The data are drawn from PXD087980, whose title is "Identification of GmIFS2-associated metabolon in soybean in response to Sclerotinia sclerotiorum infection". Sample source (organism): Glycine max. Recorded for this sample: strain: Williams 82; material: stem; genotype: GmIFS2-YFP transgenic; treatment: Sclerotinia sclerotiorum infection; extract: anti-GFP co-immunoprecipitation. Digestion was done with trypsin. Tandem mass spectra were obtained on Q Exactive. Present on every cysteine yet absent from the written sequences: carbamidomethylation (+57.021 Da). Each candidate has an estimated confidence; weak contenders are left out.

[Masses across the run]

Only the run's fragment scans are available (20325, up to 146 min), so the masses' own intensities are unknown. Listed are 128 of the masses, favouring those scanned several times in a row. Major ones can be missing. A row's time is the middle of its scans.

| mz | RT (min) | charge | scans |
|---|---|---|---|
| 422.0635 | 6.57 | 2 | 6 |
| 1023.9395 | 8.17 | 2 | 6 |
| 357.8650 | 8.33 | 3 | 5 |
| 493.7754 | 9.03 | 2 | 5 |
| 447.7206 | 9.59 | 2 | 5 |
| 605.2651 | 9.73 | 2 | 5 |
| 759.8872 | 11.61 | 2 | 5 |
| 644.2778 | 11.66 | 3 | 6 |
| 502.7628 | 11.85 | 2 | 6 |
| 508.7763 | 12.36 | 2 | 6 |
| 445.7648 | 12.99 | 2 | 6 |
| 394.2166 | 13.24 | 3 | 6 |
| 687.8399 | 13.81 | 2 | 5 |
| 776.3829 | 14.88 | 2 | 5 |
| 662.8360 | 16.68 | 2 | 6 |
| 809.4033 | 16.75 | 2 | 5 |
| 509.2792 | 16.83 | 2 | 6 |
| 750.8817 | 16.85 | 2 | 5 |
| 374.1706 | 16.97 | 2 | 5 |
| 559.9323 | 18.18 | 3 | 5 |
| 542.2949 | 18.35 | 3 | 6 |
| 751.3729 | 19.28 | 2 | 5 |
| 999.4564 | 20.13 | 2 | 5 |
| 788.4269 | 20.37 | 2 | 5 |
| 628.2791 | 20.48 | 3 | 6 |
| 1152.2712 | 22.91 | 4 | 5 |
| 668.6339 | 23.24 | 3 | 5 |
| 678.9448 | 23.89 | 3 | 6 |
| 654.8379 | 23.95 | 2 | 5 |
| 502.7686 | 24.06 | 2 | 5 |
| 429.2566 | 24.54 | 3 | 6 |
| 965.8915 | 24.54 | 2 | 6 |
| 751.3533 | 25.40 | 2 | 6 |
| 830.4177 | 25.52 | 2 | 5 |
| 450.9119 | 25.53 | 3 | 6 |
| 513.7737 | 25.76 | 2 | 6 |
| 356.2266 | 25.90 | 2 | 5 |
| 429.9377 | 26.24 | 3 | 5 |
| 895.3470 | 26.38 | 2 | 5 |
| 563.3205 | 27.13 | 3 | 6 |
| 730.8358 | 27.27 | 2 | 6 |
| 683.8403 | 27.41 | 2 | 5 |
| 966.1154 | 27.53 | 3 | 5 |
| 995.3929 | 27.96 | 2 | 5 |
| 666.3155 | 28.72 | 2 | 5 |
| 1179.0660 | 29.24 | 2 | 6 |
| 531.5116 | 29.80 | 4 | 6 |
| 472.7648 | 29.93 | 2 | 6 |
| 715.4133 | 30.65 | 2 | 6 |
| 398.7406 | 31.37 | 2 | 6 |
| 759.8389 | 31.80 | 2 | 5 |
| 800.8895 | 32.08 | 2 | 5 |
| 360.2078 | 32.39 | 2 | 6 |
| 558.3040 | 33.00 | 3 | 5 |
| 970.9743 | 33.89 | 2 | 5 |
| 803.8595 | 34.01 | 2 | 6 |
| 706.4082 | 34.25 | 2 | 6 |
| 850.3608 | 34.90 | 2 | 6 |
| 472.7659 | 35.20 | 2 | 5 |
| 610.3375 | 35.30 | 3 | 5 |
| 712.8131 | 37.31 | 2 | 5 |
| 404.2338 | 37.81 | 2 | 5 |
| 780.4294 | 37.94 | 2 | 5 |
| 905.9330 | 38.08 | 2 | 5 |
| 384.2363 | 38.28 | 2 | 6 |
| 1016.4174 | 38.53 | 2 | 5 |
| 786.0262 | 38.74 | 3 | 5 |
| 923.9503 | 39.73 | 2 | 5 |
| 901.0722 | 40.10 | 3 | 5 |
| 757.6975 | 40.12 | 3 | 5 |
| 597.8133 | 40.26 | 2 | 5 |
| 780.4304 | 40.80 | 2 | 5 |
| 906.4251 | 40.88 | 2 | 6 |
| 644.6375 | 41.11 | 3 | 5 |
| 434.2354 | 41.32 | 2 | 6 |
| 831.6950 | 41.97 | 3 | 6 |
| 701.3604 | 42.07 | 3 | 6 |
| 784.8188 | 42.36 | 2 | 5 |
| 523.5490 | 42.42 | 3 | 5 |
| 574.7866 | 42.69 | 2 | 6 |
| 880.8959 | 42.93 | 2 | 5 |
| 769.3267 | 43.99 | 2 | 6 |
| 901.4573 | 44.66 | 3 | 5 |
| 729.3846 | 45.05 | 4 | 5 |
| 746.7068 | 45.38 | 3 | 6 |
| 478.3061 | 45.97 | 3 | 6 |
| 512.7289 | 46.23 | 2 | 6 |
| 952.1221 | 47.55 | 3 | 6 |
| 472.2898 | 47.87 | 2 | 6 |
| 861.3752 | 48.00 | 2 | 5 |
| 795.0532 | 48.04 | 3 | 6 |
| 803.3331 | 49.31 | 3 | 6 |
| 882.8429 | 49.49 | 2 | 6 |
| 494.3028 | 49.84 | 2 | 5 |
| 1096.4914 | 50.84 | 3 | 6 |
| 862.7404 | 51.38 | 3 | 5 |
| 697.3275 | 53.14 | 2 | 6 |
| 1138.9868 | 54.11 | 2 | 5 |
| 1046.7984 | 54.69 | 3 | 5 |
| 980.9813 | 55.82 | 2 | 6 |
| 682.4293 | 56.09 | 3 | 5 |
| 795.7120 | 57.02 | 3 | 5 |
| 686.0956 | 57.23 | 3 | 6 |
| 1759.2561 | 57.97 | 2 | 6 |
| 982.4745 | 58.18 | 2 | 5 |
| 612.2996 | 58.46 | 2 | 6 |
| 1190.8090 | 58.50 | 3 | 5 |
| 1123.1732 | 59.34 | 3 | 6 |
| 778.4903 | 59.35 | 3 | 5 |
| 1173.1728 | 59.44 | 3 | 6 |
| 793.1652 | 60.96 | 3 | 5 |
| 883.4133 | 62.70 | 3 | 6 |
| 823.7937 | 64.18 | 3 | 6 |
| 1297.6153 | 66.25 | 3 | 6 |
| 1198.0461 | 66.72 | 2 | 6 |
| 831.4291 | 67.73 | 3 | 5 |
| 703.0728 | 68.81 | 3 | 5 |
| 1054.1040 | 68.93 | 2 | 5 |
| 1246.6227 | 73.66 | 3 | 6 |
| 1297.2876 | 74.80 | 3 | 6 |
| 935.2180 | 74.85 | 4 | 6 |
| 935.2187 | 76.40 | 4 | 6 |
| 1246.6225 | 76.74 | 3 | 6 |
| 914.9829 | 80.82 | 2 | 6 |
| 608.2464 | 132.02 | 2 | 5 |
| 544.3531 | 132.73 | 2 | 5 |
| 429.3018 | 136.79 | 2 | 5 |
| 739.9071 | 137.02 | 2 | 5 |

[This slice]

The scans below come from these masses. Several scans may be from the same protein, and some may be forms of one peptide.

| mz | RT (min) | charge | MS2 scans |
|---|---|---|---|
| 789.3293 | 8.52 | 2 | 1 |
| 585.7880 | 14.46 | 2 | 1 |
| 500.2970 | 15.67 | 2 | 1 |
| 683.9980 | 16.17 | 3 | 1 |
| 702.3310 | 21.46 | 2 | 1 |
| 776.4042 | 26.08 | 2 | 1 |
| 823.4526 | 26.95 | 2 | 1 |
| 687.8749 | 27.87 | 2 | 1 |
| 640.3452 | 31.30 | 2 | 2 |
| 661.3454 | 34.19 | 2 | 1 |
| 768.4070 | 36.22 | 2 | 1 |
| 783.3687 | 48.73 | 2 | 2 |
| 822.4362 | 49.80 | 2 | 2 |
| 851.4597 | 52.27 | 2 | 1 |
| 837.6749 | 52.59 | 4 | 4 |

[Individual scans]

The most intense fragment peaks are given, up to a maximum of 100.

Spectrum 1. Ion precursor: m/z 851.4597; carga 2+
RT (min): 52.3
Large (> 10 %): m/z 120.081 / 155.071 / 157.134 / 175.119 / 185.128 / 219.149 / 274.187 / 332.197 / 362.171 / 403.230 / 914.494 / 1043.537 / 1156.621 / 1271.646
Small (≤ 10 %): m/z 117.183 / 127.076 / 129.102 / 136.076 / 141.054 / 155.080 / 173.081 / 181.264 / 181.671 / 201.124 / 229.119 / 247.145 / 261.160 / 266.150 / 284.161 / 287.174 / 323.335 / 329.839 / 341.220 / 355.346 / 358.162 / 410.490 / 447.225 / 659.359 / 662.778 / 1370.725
Putative peptide: ALFVDLEPSVIDEVR (0.99)
Source protein: a variant or close relative of Tubulin alpha chain (LOC100807401, I1K9J7)
Peaks accounted for: [(914.49, "y8"), (120.08, "F immonium"), (185.13, "b2"), (1271.65, "y11"), (403.23, "y3"), (1043.54, "y9"), (332.20, "b3"), (175.12, "y1"), (362.17, "int. FVD"), (157.13, "a2"), (1156.62, "y10"), (274.19, "y2"), (219.15, "int. FV-CO"), (1370.73, "y12"), (247.15, "int. FV"), (201.12, "int. DL-CO"), (261.16, "int. LF"), (266.15, "int. PSV-H2O"), (284.16, "int. PSV"), (358.16, "int. DLE"), (229.12, "int. DL")]

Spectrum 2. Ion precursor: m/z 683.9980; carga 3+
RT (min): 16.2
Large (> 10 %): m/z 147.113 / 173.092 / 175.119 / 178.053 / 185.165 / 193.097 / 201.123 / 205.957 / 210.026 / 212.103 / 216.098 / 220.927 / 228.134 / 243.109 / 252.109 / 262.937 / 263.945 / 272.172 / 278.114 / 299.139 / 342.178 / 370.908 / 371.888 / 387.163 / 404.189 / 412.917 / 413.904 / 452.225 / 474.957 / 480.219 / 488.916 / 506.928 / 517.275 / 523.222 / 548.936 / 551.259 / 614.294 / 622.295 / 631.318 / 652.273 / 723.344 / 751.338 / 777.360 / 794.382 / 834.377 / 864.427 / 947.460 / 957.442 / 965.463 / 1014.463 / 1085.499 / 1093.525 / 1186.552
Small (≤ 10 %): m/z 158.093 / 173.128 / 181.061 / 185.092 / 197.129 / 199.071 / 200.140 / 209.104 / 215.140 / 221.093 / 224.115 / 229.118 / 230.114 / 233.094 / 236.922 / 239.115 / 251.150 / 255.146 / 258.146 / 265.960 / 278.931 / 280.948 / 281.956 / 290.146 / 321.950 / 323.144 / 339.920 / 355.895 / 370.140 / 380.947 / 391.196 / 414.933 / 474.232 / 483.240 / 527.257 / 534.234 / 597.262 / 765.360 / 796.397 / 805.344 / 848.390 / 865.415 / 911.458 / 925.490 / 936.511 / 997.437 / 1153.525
Putative peptide: VENHAAELTAGYYNLNDR (0.90)
Source protein: Beta-amylase (BMY1, P10538)
Peaks accounted for: [(794.38, "y6"), (631.32, "y5"), (751.34, "b7"), (1014.46, "y8"), (175.12, "y1"), (517.28, "y4"), (622.30, "b6"), (551.26, "b5"), (1085.50, "y9"), (864.43, "b8"), (404.19, "y3"), (957.44, "y7"), (947.46, "b9-H2O"), (193.10, "int. GY-CO"), (228.13, "int. NL"), (480.22, "b4"), (252.11, "int. NH"), (1093.53, "b11"), (201.12, "a2"), (452.23, "a4"), (387.16, "y3-NH3"), (614.29, "y5-NH3"), (278.11, "int. YN"), (965.46, "b9"), (342.18, "int. NLN"), (173.09, "int. TA"), (723.34, "a7"), (212.10, "int. TAG-H2O"), (777.36, "y6-NH3"), (1186.55, "y10"), (197.13, "int. LT-H2O"), (230.11, "int. TAG"), (158.09, "y1-NH3"), (229.12, "b2"), (215.14, "int. LT"), (323.14, "int. NHA"), (997.44, "y8-NH3"), (209.10, "int. HA"), (200.14, "int. NL-CO"), (224.12, "int. NH-CO"), (290.15, "y2"), (391.20, "int. YNL"), (534.23, "b5-NH3"), (221.09, "int. GY"), (483.24, "b9^2"), (474.23, "b9-H2O^2")]

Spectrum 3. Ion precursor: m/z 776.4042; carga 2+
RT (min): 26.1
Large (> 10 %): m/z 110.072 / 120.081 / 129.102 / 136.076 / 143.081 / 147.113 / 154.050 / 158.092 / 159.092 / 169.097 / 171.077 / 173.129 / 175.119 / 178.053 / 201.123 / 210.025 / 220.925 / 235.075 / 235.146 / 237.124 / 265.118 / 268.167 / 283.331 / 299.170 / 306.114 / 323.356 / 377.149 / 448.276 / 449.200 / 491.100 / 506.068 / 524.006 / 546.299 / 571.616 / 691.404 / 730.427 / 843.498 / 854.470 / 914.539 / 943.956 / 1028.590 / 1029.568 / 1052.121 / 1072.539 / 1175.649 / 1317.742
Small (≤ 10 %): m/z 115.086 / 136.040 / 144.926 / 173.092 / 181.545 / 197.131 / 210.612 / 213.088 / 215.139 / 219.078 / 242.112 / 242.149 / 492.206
Putative peptide: SM(+15.99)AAFNAIAIGVGSAR (0.99)
Source protein: GB1/RHD3-type G domain-containing protein (LOC100808644, I1M057)
Peaks accounted for: [(730.43, "y8"), (1028.59, "y11"), (235.08, "b2"), (306.11, "b3"), (546.30, "y6"), (175.12, "y1"), (1175.65, "y12"), (843.50, "y9"), (914.54, "y10"), (120.08, "F immonium"), (377.15, "b4"), (171.08, "b2-CH4SO"), (1317.74, "y14"), (143.08, "int. AA"), (158.09, "y1-NH3"), (299.17, "int. NAI"), (242.15, "int. AIG"), (219.08, "int. M(+15.99)A"), (242.11, "b3-CH4SO"), (115.09, "int. AA-CO")]

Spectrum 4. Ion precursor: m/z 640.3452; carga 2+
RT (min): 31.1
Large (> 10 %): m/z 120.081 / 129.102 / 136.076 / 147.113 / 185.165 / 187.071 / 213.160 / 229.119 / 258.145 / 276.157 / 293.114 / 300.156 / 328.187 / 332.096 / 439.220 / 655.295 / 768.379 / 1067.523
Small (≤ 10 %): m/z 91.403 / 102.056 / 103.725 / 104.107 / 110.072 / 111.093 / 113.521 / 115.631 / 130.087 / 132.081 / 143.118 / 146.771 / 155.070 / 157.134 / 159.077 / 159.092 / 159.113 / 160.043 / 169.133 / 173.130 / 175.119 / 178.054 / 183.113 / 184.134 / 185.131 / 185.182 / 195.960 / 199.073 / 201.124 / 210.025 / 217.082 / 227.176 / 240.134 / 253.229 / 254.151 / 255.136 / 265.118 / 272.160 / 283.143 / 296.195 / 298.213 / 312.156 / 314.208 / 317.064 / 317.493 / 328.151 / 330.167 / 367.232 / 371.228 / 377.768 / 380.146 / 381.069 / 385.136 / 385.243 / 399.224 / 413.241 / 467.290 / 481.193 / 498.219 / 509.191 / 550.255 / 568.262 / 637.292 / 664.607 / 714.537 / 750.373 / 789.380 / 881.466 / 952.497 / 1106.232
Putative peptide: VLDALLSEYEK (0.99)
Source protein: GB1/RHD3-type G domain-containing protein (LOC100808644, I1M057)
Peaks accounted for: [(185.17, "a2"), (300.16, "int. LDA"), (213.16, "b2"), (439.22, "y3"), (655.30, "y5"), (328.19, "b3"), (147.11, "y1"), (768.38, "y6"), (129.10, "y1-H2O"), (258.15, "y2-H2O"), (136.08, "Y immonium"), (1067.52, "y9"), (229.12, "int. LD"), (276.16, "y2"), (187.07, "int. DA"), (293.11, "int. EY"), (881.47, "y7"), (201.12, "int. LS"), (413.24, "int. LDAL"), (217.08, "int. SE"), (185.13, "int. AL"), (312.16, "int. LSE-H2O"), (265.12, "int. EY-CO"), (130.09, "y1-NH3"), (380.15, "int. SEY"), (568.26, "y4"), (183.11, "int. LS-H2O"), (157.13, "int. AL-CO"), (399.22, "b4"), (102.06, "E immonium"), (952.50, "y8"), (159.08, "int. DA-CO"), (330.17, "int. LSE"), (385.24, "int. ALLS"), (199.07, "int. SE-H2O"), (314.21, "int. LLS"), (509.19, "int. SEYE"), (328.15, "y5^2"), (550.26, "y4-H2O"), (750.37, "y6-H2O"), (227.18, "int. LL"), (298.21, "int. ALL"), (371.23, "a4"), (173.13, "int. LS-CO")]

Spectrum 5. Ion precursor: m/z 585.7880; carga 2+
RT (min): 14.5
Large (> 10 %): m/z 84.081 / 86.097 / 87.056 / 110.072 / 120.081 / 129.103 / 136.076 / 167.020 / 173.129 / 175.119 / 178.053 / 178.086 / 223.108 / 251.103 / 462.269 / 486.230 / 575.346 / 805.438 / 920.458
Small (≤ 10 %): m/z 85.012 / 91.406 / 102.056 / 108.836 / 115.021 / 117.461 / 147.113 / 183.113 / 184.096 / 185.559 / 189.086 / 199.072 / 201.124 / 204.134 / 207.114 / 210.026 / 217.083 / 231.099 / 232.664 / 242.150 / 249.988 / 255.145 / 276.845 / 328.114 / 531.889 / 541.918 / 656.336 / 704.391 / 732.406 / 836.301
Putative peptide: SYDTEISSLR (0.99)
Source protein: GB1/RHD3-type G domain-containing protein (LOC100808644, I1M057)
Peaks accounted for: [(223.11, "a2"), (136.08, "Y immonium"), (86.10, "L/I immonium"), (575.35, "y5"), (920.46, "y8"), (175.12, "y1"), (462.27, "y4"), (251.10, "b2"), (805.44, "y7"), (173.13, "int. IS-CO"), (217.08, "int. DT"), (199.07, "int. DT-H2O"), (102.06, "E immonium"), (704.39, "y6"), (201.12, "int. IS"), (231.10, "int. TE"), (189.09, "int. DT-CO"), (183.11, "int. IS-H2O")]

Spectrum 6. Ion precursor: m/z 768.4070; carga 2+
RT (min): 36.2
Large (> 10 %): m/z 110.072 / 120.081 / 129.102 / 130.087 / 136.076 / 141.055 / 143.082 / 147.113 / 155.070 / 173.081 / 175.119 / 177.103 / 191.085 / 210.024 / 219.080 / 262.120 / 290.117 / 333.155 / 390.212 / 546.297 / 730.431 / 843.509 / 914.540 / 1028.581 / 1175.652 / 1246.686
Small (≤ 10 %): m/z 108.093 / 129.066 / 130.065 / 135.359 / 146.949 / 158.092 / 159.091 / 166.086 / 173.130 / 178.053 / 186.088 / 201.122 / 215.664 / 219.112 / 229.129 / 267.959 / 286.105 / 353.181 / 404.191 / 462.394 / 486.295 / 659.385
Relative to scan 3, this peptide measures about 15.99 Da lighter. Recurring here: scan 3's y1, y6, y8, y9, y10, y11 and y12. Shifted by that mass: scan 3's b2 to 219.08, b3 to 290.12.
Putative peptide: SMAAFNAIAIGVGSAR (0.99)
Source protein: GB1/RHD3-type G domain-containing protein (LOC100808644, I1M057)
Peaks accounted for: [(120.08, "F immonium"), (290.12, "b3"), (730.43, "y8"), (219.08, "b2"), (843.51, "y9"), (143.08, "int. AA"), (175.12, "y1"), (546.30, "y6"), (1028.58, "y11"), (191.09, "a2"), (914.54, "y10"), (1175.65, "y12"), (333.16, "int. AFN"), (262.12, "a3"), (1246.69, "y13"), (390.21, "y4"), (219.11, "int. AF"), (404.19, "int. AAFN"), (659.39, "y7"), (158.09, "y1-NH3"), (229.13, "y2-NH3"), (186.09, "int. NA")]

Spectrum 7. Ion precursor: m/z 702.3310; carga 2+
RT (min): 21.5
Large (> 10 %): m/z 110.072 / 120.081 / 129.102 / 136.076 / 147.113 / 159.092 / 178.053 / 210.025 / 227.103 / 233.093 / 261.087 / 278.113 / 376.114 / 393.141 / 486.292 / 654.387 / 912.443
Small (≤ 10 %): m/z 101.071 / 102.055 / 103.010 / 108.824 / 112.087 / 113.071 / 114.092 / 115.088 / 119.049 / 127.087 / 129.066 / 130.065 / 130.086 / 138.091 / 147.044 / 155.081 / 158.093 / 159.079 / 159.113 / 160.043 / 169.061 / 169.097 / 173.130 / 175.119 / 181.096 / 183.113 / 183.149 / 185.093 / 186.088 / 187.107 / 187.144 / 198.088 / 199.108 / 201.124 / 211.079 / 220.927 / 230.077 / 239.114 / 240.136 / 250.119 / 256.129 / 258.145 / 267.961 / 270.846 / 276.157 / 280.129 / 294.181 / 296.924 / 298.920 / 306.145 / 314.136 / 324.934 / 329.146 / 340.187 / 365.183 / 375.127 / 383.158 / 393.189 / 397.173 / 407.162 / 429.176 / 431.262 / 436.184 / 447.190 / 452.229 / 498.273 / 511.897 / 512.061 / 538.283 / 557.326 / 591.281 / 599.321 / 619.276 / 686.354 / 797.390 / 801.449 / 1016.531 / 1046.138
Putative peptide: YNDVPESTGFFK (0.99)
Source protein: Beta-amylase (BMY1, P10538)
Peaks accounted for: [(136.08, "Y immonium"), (393.14, "b3"), (278.11, "b2"), (120.08, "F immonium"), (912.44, "y8"), (129.10, "y1-H2O"), (227.10, "int. PE"), (261.09, "b2-NH3"), (147.11, "y1"), (376.11, "b3-NH3"), (294.18, "y2"), (230.08, "int. ND"), (498.27, "y4"), (314.14, "int. PES"), (250.12, "a2"), (686.35, "y6"), (619.28, "int. PESTGF"), (130.09, "y1-NH3"), (199.11, "int. PE-CO"), (102.06, "E immonium"), (329.15, "int. NDV"), (599.32, "y5"), (797.39, "y7-H2O"), (306.15, "int. TGF"), (375.13, "b3-H2O")]

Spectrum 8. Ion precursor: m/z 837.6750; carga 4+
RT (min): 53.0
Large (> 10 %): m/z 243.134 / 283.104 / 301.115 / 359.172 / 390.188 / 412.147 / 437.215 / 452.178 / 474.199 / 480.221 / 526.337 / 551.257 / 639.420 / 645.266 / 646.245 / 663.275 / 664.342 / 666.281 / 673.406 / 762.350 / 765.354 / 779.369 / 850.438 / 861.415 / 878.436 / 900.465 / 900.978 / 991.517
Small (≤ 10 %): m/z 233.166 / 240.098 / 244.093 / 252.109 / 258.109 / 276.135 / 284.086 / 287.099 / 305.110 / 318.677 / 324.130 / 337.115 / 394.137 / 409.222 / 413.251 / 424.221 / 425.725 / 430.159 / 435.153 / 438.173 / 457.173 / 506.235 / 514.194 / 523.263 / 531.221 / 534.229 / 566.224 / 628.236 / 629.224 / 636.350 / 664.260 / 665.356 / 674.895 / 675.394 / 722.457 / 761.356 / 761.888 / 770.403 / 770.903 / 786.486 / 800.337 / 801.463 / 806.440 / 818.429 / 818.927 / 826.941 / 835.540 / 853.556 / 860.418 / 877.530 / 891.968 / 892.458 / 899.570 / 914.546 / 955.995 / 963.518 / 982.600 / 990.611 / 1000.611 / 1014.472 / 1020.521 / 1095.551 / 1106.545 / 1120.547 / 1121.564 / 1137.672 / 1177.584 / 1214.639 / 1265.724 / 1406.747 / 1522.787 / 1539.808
Putative peptide: AGELEIKGEFSEFLLHLAQEVEDLAM(+15.99)KER (0.25)
Source protein: MHD1 domain-containing protein (LOC100796572, I1NEQ1), if the peptide is right
Peaks accounted for: [(878.44, "y7"), (861.42, "y7-NH3"), (900.98, "b16^2"), (860.42, "y7-H2O"), (892.46, "b16-NH3^2"), (240.10, "b3-H2O"), (1121.56, "b20^2"), (891.97, "b16-H2O^2"), (258.11, "b3"), (956.00, "y16^2"), (1020.52, "y17-H2O^2"), (1522.79, "b27^2"), (1106.55, "y9")]

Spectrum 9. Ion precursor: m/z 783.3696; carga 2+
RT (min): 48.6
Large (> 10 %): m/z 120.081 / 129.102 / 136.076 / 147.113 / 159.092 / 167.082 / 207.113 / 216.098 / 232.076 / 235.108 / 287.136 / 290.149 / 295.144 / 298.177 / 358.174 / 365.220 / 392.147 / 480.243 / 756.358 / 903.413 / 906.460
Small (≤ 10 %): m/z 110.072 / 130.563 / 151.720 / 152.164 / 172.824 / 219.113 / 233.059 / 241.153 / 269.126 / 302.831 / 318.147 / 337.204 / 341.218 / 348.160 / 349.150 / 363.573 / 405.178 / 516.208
Putative peptide: YATNAAAFFEDFAK (0.90)
Source protein: Peroxidase (LOC100793973, A0A0R0GIU4)
Peaks accounted for: [(136.08, "Y immonium"), (207.11, "a2"), (235.11, "b2"), (120.08, "F immonium"), (287.14, "int. ATN"), (756.36, "y6"), (392.15, "int. FED"), (480.24, "y4"), (903.41, "y7"), (216.10, "int. TN"), (365.22, "y3"), (147.11, "y1"), (358.17, "int. ATNA"), (295.14, "int. FF"), (290.15, "int. AAF"), (129.10, "y1-H2O"), (318.15, "b3-H2O"), (219.11, "int. AF"), (269.13, "int. ATN-H2O")]

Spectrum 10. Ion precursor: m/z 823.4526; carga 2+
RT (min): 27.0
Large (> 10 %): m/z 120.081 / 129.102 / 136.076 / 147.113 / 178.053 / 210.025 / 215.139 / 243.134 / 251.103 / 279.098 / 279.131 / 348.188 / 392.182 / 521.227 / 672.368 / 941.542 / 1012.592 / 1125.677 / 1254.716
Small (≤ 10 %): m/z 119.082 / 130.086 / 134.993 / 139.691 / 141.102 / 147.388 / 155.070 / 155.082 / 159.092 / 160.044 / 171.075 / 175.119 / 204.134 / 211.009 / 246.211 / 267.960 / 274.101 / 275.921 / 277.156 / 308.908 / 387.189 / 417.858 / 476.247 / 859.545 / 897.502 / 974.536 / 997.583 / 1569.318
Putative peptide: DYLEIALRPVQGSGK (0.99)
Source protein: GB1/RHD3-type G domain-containing protein (LOC100808644, I1M057)
Peaks accounted for: [(279.10, "b2"), (251.10, "a2"), (1012.59, "y10"), (1254.72, "y12"), (392.18, "b3"), (1125.68, "y11"), (243.13, "int. LE"), (129.10, "y1-H2O"), (136.08, "Y immonium"), (672.37, "y7"), (215.14, "int. LE-CO"), (147.11, "y1"), (521.23, "b4"), (348.19, "y4"), (204.13, "y2"), (130.09, "y1-NH3"), (277.16, "int. YL"), (974.54, "b8"), (476.25, "y5")]

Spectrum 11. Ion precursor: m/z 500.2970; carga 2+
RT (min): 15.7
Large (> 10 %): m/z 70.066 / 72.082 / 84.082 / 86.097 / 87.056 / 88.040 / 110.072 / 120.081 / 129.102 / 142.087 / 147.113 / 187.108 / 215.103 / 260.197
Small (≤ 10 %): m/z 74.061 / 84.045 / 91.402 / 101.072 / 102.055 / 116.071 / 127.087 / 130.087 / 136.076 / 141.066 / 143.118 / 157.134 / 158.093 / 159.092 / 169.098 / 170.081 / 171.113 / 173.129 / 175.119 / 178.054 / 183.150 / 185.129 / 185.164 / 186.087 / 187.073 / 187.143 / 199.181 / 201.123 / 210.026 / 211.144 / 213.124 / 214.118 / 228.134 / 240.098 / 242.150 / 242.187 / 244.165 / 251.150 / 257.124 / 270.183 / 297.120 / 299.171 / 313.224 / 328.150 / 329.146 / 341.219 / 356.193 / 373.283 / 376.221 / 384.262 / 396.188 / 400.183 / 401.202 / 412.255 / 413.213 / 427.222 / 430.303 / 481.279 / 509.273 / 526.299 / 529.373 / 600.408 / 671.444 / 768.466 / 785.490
Putative peptide: DVNAAVGIIK (0.99)
Source protein: a variant or close relative of Tubulin alpha chain (LOC100807401, I1K9J7)
Peaks accounted for: [(187.11, "a2"), (86.10, "L/I immonium"), (72.08, "V immonium"), (147.11, "y1"), (129.10, "y1-H2O"), (88.04, "a1"), (84.08, "K-NH3 immonium"), (215.10, "b2"), (260.20, "y2"), (87.06, "N immonium"), (430.30, "y4"), (186.09, "int. NA"), (257.12, "int. NAA"), (130.09, "y1-NH3"), (600.41, "y6"), (158.09, "int. NA-CO"), (529.37, "y5"), (299.17, "int. AAVG"), (228.13, "int. AVG"), (143.12, "int. AV-CO"), (785.49, "y8"), (329.15, "b3"), (171.11, "int. AV"), (341.22, "int. AVGI"), (671.44, "y7"), (270.18, "int. VGI"), (242.19, "y2-H2O"), (356.19, "int. VNAA"), (768.47, "y8-NH3"), (242.15, "int. AAV"), (400.18, "b4"), (373.28, "y3"), (214.12, "int. VN")]

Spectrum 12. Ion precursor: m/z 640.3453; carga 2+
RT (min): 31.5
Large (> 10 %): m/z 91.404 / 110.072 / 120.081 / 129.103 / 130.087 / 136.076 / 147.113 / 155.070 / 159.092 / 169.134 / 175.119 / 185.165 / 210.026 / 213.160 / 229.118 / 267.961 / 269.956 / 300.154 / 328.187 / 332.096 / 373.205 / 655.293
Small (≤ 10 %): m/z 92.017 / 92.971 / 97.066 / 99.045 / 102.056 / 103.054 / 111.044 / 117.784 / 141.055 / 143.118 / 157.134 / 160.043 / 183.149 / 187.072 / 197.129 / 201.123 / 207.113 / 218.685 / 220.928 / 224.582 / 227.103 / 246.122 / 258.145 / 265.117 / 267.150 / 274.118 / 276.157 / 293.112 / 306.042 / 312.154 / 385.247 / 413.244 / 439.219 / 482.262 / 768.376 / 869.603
Same precursor as scan 4 and at about the same time. Shared peaks include scan 4's b2, b3, y1, y2, y3, y5 and y6.
Putative peptide: VLDALLSEYEK (0.99)
Source protein: GB1/RHD3-type G domain-containing protein (LOC100808644, I1M057)
Peaks accounted for: [(185.17, "a2"), (300.15, "int. LDA"), (147.11, "y1"), (136.08, "Y immonium"), (655.29, "y5"), (129.10, "y1-H2O"), (213.16, "b2"), (328.19, "b3"), (130.09, "y1-NH3"), (439.22, "y3"), (768.38, "y6"), (385.25, "int. ALLS"), (258.15, "y2-H2O"), (276.16, "y2"), (102.06, "E immonium")]

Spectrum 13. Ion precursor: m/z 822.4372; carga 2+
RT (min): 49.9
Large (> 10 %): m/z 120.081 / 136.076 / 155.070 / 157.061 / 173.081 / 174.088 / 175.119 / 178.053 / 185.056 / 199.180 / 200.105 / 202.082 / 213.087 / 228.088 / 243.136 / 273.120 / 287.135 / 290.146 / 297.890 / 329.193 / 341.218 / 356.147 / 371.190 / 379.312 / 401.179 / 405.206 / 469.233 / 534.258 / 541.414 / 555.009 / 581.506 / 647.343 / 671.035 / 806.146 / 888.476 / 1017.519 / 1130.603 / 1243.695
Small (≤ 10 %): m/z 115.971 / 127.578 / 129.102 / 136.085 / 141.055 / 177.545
Putative peptide: NSAQILEQLLETER (0.99)
Source protein: GB1/RHD3-type G domain-containing protein (LOC100808644, I1M057)
Peaks accounted for: [(202.08, "b2"), (1130.60, "y9"), (1017.52, "y8"), (175.12, "y1"), (888.48, "y7"), (1243.70, "y10"), (647.34, "y5"), (273.12, "b3"), (534.26, "y4"), (200.11, "int. AQ"), (371.19, "int. LEQ"), (401.18, "b4"), (405.21, "y3"), (287.14, "y2-NH3"), (174.09, "a2"), (185.06, "b2-NH3"), (243.14, "int. LE")]

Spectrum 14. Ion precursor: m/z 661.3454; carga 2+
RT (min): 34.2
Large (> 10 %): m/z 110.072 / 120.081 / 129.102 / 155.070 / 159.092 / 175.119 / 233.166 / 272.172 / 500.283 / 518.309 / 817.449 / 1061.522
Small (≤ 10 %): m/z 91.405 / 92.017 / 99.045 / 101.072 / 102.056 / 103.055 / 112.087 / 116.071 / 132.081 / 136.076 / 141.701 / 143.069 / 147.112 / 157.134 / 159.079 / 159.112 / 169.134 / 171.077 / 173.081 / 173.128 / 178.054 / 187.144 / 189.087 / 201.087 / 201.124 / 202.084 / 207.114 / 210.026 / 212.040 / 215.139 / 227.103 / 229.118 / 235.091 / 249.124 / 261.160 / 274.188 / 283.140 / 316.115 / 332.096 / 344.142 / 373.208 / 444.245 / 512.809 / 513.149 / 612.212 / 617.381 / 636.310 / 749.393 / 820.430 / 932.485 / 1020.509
Putative peptide: IFEDAEVFVPR (0.99)
Source protein: Allene oxide synthase, chloroplastic-like (CYP74A1, I1KKQ1)
Peaks accounted for: [(120.08, "F immonium"), (233.17, "a2"), (175.12, "y1"), (1061.52, "y9"), (272.17, "y2"), (817.45, "y7"), (518.31, "y4"), (932.49, "y8"), (229.12, "int. EV"), (201.12, "int. EV-CO"), (102.06, "E immonium"), (261.16, "b2"), (617.38, "y5"), (201.09, "int. AE"), (316.12, "int. EDA"), (112.09, "R-NH3 immonium")]

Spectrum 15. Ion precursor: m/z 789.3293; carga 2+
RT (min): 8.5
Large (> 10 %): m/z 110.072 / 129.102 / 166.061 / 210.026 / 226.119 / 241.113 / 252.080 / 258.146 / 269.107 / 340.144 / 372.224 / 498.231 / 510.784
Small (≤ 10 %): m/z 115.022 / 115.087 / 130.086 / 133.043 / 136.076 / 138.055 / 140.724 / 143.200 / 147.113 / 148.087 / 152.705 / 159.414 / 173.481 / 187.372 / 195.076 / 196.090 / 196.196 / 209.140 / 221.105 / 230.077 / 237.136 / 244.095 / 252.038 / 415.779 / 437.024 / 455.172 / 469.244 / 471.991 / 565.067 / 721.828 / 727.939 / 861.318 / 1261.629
Putative peptide: MHADQDYCANPQK (0.99)
Source protein: Beta-amylase (BMY1, P10538)
Peaks accounted for: [(269.11, "b2"), (110.07, "H immonium"), (372.22, "y3"), (226.12, "int. PQ"), (129.10, "y1-H2O"), (340.14, "b3"), (258.15, "y2-NH3"), (241.11, "a2"), (244.10, "int. DQ"), (130.09, "y1-NH3"), (147.11, "y1"), (861.32, "b7"), (469.24, "y4-NH3"), (455.17, "b4"), (136.08, "Y immonium"), (133.04, "C(cam) immonium")]

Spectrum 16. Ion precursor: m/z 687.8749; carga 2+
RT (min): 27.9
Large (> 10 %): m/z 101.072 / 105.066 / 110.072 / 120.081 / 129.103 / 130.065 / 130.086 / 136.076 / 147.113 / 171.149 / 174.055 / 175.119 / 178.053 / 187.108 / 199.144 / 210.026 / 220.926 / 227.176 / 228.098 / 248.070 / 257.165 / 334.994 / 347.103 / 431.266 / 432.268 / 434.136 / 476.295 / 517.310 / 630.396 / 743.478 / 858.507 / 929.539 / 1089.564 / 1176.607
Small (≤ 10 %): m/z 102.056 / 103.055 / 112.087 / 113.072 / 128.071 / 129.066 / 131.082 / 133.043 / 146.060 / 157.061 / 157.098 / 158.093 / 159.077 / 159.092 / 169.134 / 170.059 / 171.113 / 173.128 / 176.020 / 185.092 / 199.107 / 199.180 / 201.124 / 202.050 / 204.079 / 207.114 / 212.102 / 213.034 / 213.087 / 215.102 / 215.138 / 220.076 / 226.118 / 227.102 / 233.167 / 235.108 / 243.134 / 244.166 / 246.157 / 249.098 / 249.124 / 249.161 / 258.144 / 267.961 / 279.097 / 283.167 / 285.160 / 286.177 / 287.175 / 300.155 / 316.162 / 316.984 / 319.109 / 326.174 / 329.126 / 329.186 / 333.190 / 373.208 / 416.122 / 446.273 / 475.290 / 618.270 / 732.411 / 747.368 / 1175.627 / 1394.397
Putative peptide: VVSCADILALSAR (0.99)
Source protein: Peroxidase (LOC100793973, A0A0R0GIU4)
Peaks accounted for: [(171.15, "a2"), (1176.61, "y11"), (199.14, "b2"), (743.48, "y7"), (175.12, "y1"), (630.40, "y6"), (929.54, "y9"), (517.31, "y5"), (858.51, "y8"), (434.14, "int. SCAD"), (347.10, "int. CAD"), (333.19, "y3"), (133.04, "C(cam) immonium"), (246.16, "y2"), (446.27, "y4"), (158.09, "y1-NH3"), (286.18, "b3"), (112.09, "R-NH3 immonium"), (316.16, "y3-NH3"), (319.11, "int. SCA"), (300.16, "int. ADI")]

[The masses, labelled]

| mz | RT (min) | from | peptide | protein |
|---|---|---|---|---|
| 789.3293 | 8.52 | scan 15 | MHADQDYCANPQK | BMY1 |
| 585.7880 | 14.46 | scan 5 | SYDTEISSLR | GB1/RHD3-type G domain-containing protein (I1M057) |
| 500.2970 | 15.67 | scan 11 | DVNAAVGIIK | a variant or close relative of Tubulin alpha chain (I1K9J7) |
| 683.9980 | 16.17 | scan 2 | VENHAAELTAGYYNLNDR | BMY1 |
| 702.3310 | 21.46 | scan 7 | YNDVPESTGFFK | BMY1 |
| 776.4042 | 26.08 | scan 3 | SM(+15.99)AAFNAIAIGVGSAR | GB1/RHD3-type G domain-containing protein (I1M057) |
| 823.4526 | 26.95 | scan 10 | DYLEIALRPVQGSGK | GB1/RHD3-type G domain-containing protein (I1M057) |
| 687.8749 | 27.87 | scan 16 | VVSCADILALSAR | Peroxidase (A0A0R0GIU4) |
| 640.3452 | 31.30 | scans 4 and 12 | VLDALLSEYEK | GB1/RHD3-type G domain-containing protein (I1M057) |
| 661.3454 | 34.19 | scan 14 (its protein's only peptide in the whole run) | IFEDAEVFVPR | CYP74A1 (rests on one peptide) |
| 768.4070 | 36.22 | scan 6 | SMAAFNAIAIGVGSAR | GB1/RHD3-type G domain-containing protein (I1M057) |
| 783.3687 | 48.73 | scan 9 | YATNAAAFFEDFAK | Peroxidase (A0A0R0GIU4) |
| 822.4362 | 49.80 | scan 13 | NSAQILEQLLETER | GB1/RHD3-type G domain-containing protein (I1M057) |
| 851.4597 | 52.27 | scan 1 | ALFVDLEPSVIDEVR | a variant or close relative of Tubulin alpha chain (I1K9J7) |
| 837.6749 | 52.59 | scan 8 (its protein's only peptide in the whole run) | AGELEIKGEFSEFLLHLAQEVEDLAM(+15.99)KER (only a guess) | MHD1 domain-containing protein (I1NEQ1), if the peptide is right (rests on one peptide) |

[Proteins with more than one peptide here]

- Scans 1 and 11: 2 peptides of Tubulin alpha chain (LOC100807401, I1K9J7) or of its close relatives.
- Scans 2, 7 and 15: 3 peptides of Beta-amylase (BMY1, P10538). These scans cover residues 239-250, 306-323 and 442-454 of its 496 residues.
- Scans 3, 4, 5, 6, 10, 12 and 13: 5 peptides of GB1/RHD3-type G domain-containing protein (LOC100808644, I1M057). These scans cover residues 231-245, 392-407, 465-475, 731-740 and 896-909 of its 1060 residues.
- Scans 9 and 16: 2 peptides of Peroxidase (LOC100793973, A0A0R0GIU4). These scans cover residues 125-137 and 286-299 of its 325 residues.